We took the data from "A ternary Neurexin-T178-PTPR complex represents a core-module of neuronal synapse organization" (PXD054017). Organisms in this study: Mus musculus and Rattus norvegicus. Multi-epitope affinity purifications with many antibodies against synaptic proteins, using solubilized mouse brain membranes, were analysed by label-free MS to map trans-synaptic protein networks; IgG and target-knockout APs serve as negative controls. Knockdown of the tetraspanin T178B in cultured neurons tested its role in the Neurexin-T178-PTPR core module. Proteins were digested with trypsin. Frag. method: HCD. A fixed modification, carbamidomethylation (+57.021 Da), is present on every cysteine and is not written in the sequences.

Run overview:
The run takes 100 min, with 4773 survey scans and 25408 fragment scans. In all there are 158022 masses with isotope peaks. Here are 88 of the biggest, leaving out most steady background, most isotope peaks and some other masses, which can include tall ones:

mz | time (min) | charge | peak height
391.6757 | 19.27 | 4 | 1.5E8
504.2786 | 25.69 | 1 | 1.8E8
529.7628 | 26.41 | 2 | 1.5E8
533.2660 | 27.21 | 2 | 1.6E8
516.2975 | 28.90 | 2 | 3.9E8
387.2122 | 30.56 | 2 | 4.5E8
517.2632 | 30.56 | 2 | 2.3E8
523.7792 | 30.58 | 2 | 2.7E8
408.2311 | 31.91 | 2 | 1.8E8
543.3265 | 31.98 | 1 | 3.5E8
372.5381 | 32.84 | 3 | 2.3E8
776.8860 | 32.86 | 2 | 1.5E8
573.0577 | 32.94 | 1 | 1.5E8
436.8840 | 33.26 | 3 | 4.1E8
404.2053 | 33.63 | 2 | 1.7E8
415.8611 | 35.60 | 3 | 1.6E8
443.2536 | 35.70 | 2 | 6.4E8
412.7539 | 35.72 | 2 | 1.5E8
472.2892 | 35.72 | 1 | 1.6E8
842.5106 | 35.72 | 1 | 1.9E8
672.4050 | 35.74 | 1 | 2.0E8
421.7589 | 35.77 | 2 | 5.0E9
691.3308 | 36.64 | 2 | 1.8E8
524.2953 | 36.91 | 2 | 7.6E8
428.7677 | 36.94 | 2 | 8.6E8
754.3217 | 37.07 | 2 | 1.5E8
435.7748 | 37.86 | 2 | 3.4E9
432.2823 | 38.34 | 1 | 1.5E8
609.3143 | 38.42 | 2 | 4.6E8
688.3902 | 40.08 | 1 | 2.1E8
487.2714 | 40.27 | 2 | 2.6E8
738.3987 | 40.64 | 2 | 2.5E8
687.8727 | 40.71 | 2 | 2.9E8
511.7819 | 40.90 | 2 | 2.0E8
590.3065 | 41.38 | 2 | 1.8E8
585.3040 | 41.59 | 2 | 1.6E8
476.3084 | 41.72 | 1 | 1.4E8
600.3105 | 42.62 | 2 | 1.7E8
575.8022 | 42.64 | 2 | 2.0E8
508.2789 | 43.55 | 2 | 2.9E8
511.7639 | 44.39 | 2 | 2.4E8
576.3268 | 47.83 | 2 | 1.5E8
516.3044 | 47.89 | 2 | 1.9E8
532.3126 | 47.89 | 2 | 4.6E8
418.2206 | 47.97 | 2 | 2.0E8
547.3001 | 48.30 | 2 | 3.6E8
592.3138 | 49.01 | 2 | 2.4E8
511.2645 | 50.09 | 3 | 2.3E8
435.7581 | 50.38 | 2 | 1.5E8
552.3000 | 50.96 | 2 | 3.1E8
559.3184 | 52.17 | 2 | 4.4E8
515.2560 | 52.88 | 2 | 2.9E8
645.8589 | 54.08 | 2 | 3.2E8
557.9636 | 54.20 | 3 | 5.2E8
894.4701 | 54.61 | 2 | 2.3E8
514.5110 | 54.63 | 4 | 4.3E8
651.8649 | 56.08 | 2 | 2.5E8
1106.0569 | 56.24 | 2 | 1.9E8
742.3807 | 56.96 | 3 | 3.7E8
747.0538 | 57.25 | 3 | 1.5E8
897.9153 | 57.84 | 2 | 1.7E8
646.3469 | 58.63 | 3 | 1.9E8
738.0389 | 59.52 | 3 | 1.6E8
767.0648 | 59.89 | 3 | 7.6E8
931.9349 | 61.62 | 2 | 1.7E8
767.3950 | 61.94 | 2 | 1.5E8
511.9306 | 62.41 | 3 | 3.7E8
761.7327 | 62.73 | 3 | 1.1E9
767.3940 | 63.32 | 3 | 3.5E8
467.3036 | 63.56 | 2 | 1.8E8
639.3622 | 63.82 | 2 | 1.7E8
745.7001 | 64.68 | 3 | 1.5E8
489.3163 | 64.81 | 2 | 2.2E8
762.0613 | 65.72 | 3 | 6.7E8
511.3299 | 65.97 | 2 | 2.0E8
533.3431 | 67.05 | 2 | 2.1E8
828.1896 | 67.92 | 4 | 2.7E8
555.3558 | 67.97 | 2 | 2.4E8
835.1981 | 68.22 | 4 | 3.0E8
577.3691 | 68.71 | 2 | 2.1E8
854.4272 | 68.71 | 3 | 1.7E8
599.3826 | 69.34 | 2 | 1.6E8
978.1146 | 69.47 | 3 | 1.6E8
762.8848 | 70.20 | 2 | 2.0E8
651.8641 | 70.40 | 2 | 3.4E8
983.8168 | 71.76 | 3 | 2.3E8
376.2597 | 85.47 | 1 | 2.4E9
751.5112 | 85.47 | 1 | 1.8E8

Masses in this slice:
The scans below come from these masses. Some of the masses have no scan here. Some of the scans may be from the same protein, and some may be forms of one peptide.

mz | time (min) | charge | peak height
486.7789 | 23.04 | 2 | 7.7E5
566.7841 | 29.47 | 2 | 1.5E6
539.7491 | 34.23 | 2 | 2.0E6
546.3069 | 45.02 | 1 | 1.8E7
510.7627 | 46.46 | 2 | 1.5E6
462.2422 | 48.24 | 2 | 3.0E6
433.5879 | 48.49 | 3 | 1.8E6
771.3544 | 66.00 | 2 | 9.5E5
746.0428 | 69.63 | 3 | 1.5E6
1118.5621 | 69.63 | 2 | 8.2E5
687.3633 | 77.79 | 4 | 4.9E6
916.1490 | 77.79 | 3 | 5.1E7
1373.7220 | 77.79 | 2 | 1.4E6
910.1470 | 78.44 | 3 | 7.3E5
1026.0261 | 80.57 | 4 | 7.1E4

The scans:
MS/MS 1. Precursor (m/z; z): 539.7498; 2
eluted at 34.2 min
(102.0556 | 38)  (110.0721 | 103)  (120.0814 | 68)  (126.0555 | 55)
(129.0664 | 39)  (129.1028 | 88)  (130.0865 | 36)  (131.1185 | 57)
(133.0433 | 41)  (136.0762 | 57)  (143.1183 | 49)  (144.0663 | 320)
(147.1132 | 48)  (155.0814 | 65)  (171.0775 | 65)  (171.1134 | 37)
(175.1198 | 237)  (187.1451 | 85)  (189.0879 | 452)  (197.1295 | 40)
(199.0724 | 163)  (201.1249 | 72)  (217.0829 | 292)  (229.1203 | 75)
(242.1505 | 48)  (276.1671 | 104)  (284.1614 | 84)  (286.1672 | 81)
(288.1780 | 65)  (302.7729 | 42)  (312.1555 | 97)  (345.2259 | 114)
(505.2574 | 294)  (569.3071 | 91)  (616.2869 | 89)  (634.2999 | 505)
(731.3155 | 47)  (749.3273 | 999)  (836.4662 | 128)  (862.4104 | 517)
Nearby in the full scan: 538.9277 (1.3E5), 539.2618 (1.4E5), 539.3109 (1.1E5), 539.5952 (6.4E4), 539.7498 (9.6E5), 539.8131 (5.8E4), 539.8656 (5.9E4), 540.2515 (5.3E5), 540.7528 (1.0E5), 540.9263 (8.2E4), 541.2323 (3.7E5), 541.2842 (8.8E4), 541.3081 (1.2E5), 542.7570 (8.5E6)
Ranking: {"DTLDECGLR": 0.99}
From: DmX-like protein 2 (Dmxl2, Q8BPN8, Mus musculus)
Annotated peaks: 102.0556 [E immonium], 133.0433 [C(cam) immonium], 143.1183 [int GL-CO], 171.1134 [int GL], 175.1198 [y1], 189.0879 [a2], 199.0724 [b2-H2O], 201.1249 [int LD-CO], 217.0829 [b2], 229.1203 [int LD], 312.1555 [b3-H2O], 345.2259 [y3], 505.2574 [y4], 616.2869 [y5-H2O], 634.2999 [y5], 731.3155 [y6-H2O], 749.3273 [y6], 862.4104 [y7]

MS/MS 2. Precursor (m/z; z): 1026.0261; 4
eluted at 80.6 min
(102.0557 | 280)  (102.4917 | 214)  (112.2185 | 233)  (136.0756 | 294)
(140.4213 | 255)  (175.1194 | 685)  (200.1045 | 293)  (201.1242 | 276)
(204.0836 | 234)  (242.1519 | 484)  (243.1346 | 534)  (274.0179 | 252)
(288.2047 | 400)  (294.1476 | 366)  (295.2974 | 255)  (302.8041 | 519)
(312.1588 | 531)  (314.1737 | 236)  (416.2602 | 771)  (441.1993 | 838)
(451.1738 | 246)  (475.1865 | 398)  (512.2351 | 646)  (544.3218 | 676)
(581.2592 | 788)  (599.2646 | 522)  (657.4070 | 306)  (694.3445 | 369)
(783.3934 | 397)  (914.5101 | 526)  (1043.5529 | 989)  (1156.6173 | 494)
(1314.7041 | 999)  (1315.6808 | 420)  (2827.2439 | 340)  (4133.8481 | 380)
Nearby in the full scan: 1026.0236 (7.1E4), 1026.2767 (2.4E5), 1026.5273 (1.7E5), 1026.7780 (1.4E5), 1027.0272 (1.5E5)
Ranking: {"[Gln->pyro-Glu]-QSLEASLAETEGRYCVQLSQIQAQISALEEQLQQIR": 0.90}
From: Keratin, type I cytoskeletal 10 (KRT10, P13645, Homo sapiens) (or a close relative), a common contaminant
Annotated peaks: 102.0557 [E immonium], 136.0756 [Y immonium], 175.1194 [y1], 200.1045 [int QA], 201.1242 [int SL], 242.1519 [int QL], 243.1346 [int LE], 288.2047 [y2], 294.1476 [b3-H2O], 312.1588 [b3], 314.1737 [int LEA], 416.2602 [y3], 441.1993 [b4], 512.2351 [b5], 544.3218 [y4], 581.2592 [b6-H2O], 599.2646 [b6], 657.4070 [y5], 694.3445 [b7-H2O], 783.3934 [b8], 914.5101 [y7], 1043.5529 [y8], 1156.6173 [y9], 1314.7041 [y11]

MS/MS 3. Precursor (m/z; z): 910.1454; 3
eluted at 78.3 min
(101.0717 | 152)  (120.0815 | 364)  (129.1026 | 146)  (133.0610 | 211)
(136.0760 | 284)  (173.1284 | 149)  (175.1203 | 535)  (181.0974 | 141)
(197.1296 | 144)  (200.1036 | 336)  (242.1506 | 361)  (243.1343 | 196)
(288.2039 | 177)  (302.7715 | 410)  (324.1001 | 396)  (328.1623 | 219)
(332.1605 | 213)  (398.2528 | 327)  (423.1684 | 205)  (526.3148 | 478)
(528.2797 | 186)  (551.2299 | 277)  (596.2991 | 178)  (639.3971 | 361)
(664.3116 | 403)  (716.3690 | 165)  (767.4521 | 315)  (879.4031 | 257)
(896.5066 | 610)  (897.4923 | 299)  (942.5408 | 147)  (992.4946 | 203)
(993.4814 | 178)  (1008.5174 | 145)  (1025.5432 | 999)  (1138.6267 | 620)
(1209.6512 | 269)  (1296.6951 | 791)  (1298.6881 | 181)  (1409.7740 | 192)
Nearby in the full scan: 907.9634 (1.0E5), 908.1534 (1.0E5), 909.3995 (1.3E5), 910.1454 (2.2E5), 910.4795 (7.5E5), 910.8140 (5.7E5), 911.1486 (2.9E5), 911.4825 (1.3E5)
Ranking: not identified

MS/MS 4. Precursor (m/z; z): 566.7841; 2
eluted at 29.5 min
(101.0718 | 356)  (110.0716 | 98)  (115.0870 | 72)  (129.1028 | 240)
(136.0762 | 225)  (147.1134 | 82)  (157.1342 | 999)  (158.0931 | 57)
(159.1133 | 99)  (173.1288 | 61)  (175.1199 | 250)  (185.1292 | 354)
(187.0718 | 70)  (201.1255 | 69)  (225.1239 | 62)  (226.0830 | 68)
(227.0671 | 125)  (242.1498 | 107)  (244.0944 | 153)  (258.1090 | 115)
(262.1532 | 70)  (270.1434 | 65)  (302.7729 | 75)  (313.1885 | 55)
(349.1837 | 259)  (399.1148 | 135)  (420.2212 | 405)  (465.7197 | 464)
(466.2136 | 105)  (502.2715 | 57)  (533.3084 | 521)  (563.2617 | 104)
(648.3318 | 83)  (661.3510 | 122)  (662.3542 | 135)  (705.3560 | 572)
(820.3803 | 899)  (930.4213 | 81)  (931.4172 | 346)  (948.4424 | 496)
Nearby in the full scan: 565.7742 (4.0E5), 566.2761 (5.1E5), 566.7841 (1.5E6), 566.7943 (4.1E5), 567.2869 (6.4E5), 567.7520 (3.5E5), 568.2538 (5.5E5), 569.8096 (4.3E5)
Ranking: {"ALQDGDLASSR": 0.99}
From: Exocyst complex component 1 (Exoc1, A0A8I5ZLJ5, Rattus norvegicus)
Annotated peaks: 101.0718 [Q immonium], 157.1342 [a2], 158.0931 [y1-NH3], 175.1199 [y1], 185.1292 [b2], 242.1498 [int LQ], 244.0944 [int QD], 262.1532 [y2], 313.1885 [b3], 349.1837 [y3], 420.2212 [y4], 465.7197 [y9-H2O^2+], 466.2136 [y9-NH3^2+], 533.3084 [y5], 648.3318 [y6], 705.3560 [y7], 820.3803 [y8], 930.4213 [y9-H2O], 931.4172 [y9-NH3], 948.4424 [y9]

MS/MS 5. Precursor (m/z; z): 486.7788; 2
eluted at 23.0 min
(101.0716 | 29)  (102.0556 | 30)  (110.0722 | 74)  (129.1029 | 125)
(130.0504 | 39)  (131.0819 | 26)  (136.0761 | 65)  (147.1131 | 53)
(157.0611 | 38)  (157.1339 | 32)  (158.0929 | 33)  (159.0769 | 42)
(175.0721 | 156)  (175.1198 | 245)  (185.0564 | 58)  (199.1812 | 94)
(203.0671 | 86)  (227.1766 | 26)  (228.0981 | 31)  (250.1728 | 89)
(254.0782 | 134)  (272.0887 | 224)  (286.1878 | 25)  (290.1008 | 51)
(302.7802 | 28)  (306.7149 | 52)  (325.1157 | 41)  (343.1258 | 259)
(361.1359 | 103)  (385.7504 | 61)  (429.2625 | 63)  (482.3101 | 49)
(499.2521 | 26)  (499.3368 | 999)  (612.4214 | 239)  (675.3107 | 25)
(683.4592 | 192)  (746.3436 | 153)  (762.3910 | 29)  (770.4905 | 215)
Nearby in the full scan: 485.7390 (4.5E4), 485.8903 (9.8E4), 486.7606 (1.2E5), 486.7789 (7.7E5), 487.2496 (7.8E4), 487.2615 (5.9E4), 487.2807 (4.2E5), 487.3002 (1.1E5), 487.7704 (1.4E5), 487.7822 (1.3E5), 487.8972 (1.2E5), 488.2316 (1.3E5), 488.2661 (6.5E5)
Ranking: {"DSSALPVKR": 0.99}
From: DmX-like protein 2 (Dmxl2, Q8BPN8, Mus musculus)
Annotated peaks: 131.0819 [int SA-CO], 158.0929 [y1-NH3], 159.0769 [int SA], 175.0721 [a2], 175.1198 [y1], 185.0564 [b2-H2O], 203.0671 [b2], 250.1728 [y4^2+], 272.0887 [b3-H2O], 286.1878 [y2-NH3], 290.1008 [b3], 306.7149 [y5^2+], 343.1258 [b4-H2O], 361.1359 [b4], 385.7504 [y7^2+], 429.2625 [y8^2+], 482.3101 [y4-NH3], 499.3368 [y4], 612.4214 [y5], 683.4592 [y6], 770.4905 [y7]

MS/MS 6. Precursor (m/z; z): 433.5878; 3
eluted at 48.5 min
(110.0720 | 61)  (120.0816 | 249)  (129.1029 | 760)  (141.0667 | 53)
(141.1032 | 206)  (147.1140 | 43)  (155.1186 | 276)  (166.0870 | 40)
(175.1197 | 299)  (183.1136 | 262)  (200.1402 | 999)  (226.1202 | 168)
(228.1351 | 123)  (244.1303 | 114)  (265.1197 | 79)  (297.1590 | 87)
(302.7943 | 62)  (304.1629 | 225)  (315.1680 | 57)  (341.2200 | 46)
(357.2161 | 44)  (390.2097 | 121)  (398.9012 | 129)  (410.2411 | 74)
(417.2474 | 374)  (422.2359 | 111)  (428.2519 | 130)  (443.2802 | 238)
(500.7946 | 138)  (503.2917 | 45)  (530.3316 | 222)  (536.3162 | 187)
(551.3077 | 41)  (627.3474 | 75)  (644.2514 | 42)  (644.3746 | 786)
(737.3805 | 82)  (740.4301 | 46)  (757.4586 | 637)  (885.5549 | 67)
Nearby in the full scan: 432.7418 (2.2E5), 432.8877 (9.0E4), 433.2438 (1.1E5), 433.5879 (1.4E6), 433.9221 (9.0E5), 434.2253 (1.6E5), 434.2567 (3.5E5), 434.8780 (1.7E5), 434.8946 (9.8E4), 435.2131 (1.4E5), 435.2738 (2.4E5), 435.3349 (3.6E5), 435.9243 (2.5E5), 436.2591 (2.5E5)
Ranking: {"NIADKINLIER": 0.99}
From: DmX-like protein 2 (Dmxl2, Q8BPN8, Mus musculus)
Annotated peaks: 175.1197 [y1], 200.1402 [a2], 228.1351 [b2], 244.1303 [int DK], 304.1629 [y2], 315.1680 [int ADK], 341.2200 [int INL], 357.2161 [int DKI], 417.2474 [y3], 428.2519 [int IADK], 443.2802 [y7^2+], 500.7946 [y8^2+], 530.3316 [y4], 536.3162 [y9^2+], 627.3474 [y5-NH3], 644.3746 [y5], 740.4301 [y6-NH3], 757.4586 [y6], 885.5549 [y7]

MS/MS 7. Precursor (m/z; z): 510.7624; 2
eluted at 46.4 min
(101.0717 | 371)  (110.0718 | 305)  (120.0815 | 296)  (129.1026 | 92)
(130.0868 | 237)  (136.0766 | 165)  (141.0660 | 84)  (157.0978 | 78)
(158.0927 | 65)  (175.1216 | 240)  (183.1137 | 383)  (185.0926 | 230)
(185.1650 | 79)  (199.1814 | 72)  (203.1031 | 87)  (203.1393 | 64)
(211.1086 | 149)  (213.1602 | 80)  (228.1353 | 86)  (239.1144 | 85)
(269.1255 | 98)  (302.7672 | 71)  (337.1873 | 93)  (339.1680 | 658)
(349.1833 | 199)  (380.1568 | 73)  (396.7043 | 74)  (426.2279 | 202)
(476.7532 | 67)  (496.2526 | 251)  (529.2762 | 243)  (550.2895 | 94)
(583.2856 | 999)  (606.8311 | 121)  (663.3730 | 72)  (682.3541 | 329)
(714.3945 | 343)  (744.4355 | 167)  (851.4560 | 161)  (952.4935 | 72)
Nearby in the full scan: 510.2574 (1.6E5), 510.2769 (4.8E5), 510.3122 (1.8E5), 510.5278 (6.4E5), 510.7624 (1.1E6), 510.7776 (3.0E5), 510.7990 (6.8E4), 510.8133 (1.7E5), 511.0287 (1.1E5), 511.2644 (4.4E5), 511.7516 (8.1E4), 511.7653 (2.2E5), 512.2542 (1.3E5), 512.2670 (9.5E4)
Ranking: {"[Gln->pyro-Glu]-QVQVSFSSR": 0.99}
From: DmX-like protein 2 (Dmxl2, Q8BPN8, Mus musculus)
Annotated peaks: 101.0717 [Q immonium], 120.0815 [F immonium], 158.0927 [y1-NH3], 175.1216 [y1], 183.1137 [a2], 211.1086 [b2], 228.1353 [int VQ], 339.1680 [b3], 349.1833 [y3], 396.7043 [y7-H2O^2+], 496.2526 [y4], 583.2856 [y5], 682.3541 [y6]
Probably mixed in: TTEPNGLILFTHGKPQER, charge 4, m/z 510.28; its peaks: 203.1031 [b2], 529.2762 [y4], 714.3945 [y6], 851.4560 [y7], 952.4935 [y8]

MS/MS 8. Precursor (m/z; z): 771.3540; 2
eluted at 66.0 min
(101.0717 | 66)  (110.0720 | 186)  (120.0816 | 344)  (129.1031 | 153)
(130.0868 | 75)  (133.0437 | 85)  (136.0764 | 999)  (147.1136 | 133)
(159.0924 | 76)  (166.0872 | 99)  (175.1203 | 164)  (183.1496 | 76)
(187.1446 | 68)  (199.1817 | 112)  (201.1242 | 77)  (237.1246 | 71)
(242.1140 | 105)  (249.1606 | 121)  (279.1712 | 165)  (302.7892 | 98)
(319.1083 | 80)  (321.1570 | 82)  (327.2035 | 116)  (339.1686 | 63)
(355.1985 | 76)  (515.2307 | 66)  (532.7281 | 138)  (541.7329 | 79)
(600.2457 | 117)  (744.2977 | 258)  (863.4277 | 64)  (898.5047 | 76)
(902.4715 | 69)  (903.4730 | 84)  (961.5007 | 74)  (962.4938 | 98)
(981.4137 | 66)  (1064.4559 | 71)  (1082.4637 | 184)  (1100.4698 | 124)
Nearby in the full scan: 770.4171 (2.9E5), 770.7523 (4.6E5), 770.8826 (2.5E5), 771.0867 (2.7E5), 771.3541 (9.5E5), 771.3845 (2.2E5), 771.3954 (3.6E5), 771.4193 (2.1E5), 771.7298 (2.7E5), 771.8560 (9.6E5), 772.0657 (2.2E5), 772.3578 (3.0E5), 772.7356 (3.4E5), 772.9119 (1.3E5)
Ranking: no peptide assigned

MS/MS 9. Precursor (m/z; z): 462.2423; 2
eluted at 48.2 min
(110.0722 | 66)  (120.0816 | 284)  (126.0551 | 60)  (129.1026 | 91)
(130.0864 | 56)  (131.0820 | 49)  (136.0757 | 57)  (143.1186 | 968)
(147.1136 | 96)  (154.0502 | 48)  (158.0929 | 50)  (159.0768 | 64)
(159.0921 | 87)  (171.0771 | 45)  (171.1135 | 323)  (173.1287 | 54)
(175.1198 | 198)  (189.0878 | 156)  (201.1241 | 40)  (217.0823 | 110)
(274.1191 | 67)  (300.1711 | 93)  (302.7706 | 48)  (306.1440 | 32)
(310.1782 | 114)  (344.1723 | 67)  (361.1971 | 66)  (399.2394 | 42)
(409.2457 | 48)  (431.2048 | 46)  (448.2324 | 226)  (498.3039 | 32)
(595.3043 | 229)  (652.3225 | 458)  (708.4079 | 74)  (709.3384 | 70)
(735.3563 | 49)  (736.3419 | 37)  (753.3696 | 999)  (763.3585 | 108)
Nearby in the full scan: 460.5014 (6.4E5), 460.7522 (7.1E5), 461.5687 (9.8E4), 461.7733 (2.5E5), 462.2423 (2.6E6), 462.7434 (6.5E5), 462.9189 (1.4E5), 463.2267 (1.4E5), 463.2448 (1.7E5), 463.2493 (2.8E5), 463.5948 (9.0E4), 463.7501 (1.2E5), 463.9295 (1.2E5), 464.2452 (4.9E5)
Ranking: {"AVTGFSWR": 0.99}
From: DmX-like protein 2 (Dmxl2, Q8BPN8, Mus musculus)
Annotated peaks: 120.0816 [F immonium], 131.0820 [int TG-CO], 143.1186 [a2], 158.0929 [y1-NH3], 159.0768 [int TG], 159.0921 [W immonium], 171.1135 [b2], 173.1287 [int VT-CO], 175.1198 [y1], 201.1241 [int VT], 274.1191 [int SW], 306.1440 [int TGF], 344.1723 [y2-NH3], 361.1971 [y2], 431.2048 [y3-NH3], 448.2324 [y3], 595.3043 [y4], 652.3225 [y5], 735.3563 [y6-H2O], 736.3419 [y6-NH3], 753.3696 [y6]

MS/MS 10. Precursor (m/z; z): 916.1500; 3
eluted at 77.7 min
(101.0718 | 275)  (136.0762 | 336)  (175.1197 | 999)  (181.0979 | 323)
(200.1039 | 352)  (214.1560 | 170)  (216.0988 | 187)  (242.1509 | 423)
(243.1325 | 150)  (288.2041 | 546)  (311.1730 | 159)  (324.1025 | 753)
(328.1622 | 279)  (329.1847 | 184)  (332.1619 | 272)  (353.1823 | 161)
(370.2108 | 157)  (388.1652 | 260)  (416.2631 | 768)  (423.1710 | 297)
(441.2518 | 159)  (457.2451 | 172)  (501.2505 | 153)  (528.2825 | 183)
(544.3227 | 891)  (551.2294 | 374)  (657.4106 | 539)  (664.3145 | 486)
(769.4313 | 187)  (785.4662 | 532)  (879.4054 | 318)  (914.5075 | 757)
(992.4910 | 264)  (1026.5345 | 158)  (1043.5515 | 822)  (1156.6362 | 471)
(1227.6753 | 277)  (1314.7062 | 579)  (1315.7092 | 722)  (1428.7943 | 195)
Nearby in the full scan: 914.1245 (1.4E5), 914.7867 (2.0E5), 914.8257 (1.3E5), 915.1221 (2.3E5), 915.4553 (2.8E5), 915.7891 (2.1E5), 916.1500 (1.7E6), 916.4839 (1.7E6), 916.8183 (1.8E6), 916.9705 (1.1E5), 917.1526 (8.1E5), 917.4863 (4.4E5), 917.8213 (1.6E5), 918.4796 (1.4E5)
Relative to scan 2, this peptide measures about 1354.65 Da lighter. Recurring here: scan 2's y2, y3, y4, y5, y7, y8, y9 and y11.
Ranking: {"YCVQLSQIQAQISALEEQLQQIR": 0.99}
From: Keratin, type I cytoskeletal 10 (KRT10, P13645, Homo sapiens) (or a close relative), a common contaminant
Annotated peaks: 101.0718 [Q immonium], 136.0762 [Y immonium], 175.1197 [y1], 200.1039 [int QA], 214.1560 [int QL-CO], 216.0988 [int SQ], 242.1509 [int QL], 243.1325 [int LE], 288.2041 [y2], 311.1730 [int QLS-H2O], 324.1025 [b2], 328.1622 [int QAQ], 329.1847 [int QLS], 370.2108 [int QIQ], 388.1652 [int CVQ], 416.2631 [y3], 423.1710 [b3], 457.2451 [int QLSQ], 501.2505 [int CVQL], 544.3227 [y4], 551.2294 [b4], 657.4106 [y5], 664.3145 [b5], 785.4662 [y6], 879.4054 [b7], 914.5075 [y7], 992.4910 [b8], 1026.5345 [y8-NH3], 1043.5515 [y8], 1156.6362 [y9], 1227.6753 [y10], 1314.7062 [y11], 1315.7092 [y11 iso1]

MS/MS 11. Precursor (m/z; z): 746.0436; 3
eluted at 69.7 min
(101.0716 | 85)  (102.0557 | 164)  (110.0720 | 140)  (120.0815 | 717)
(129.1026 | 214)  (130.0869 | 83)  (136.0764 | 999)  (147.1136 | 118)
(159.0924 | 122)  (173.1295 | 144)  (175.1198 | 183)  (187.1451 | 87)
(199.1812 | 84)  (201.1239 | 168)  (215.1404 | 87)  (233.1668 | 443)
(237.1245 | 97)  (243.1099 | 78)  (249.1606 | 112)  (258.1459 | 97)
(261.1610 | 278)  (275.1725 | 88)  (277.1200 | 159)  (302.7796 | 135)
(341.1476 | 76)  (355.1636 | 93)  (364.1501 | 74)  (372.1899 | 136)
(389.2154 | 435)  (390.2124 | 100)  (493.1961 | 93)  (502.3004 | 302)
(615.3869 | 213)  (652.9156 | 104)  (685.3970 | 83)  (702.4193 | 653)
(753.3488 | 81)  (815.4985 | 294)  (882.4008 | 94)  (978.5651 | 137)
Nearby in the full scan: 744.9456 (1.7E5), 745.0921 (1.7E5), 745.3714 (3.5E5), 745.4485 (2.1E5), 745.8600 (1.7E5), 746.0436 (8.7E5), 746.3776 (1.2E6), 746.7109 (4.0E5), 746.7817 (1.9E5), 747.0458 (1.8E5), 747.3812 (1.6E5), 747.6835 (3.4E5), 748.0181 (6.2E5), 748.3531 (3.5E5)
Ranking: {"LFESEFETSSTYISILNQK": 0.99}
From: DmX-like protein 2 (Dmxl2, Q8BPN8, Mus musculus)
Annotated peaks: 101.0716 [Q immonium], 102.0557 [E immonium], 120.0815 [F immonium], 129.1026 [y1-H2O], 130.0869 [y1-NH3], 136.0764 [Y immonium], 147.1136 [y1], 173.1295 [int IS-CO], 201.1239 [int IS], 233.1668 [a2], 243.1099 [int NQ], 258.1459 [y2-NH3], 261.1610 [b2], 275.1725 [y2], 277.1200 [int FE], 364.1501 [int FES], 372.1899 [b3-H2O], 389.2154 [y3], 493.1961 [int FESE], 502.3004 [y4], 615.3869 [y5], 685.3970 [y6-NH3], 702.4193 [y6], 753.3488 [b6], 815.4985 [y7], 978.5651 [y8]

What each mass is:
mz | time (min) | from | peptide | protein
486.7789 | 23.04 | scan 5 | DSSALPVKR | Dmxl2
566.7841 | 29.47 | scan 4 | ALQDGDLASSR | Exoc1
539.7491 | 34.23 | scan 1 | DTLDECGLR | Dmxl2
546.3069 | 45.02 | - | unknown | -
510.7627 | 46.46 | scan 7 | [Gln->pyro-Glu]-QVQVSFSSR | Dmxl2
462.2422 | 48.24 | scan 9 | AVTGFSWR | Dmxl2
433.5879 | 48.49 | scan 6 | NIADKINLIER | Dmxl2
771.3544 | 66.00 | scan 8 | unknown | -
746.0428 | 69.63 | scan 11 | LFESEFETSSTYISILNQK | Dmxl2
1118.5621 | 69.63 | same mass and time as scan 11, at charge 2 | LFESEFETSSTYISILNQK | Dmxl2
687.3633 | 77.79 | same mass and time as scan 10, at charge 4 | YCVQLSQIQAQISALEEQLQQIR | KRT10 of Homo sapiens (or a close relative), a contaminant
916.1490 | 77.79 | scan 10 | YCVQLSQIQAQISALEEQLQQIR | KRT10 of Homo sapiens (or a close relative), a contaminant
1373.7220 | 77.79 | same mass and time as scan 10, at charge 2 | YCVQLSQIQAQISALEEQLQQIR | KRT10 of Homo sapiens (or a close relative), a contaminant
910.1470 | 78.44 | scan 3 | unknown | -
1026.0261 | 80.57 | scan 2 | [Gln->pyro-Glu]-QSLEASLAETEGRYCVQLSQIQAQISALEEQLQQIR | KRT10 of Homo sapiens (or a close relative), a contaminant

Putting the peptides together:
- Scans 1, 5, 6, 7, 9 and 11: 6 peptides of DmX-like protein 2 (Dmxl2, Q8BPN8, Mus musculus). These scans cover residues 234-241, 537-545, 1559-1567, 1756-1774, 1871-1881 and 2601-2609 of its 3032 residues.
- Scans 2 and 10: 2 peptides of Keratin, type I cytoskeletal 10 (KRT10, P13645, Homo sapiens), a common contaminant. These scans cover residues 387-422 of its 584 residues.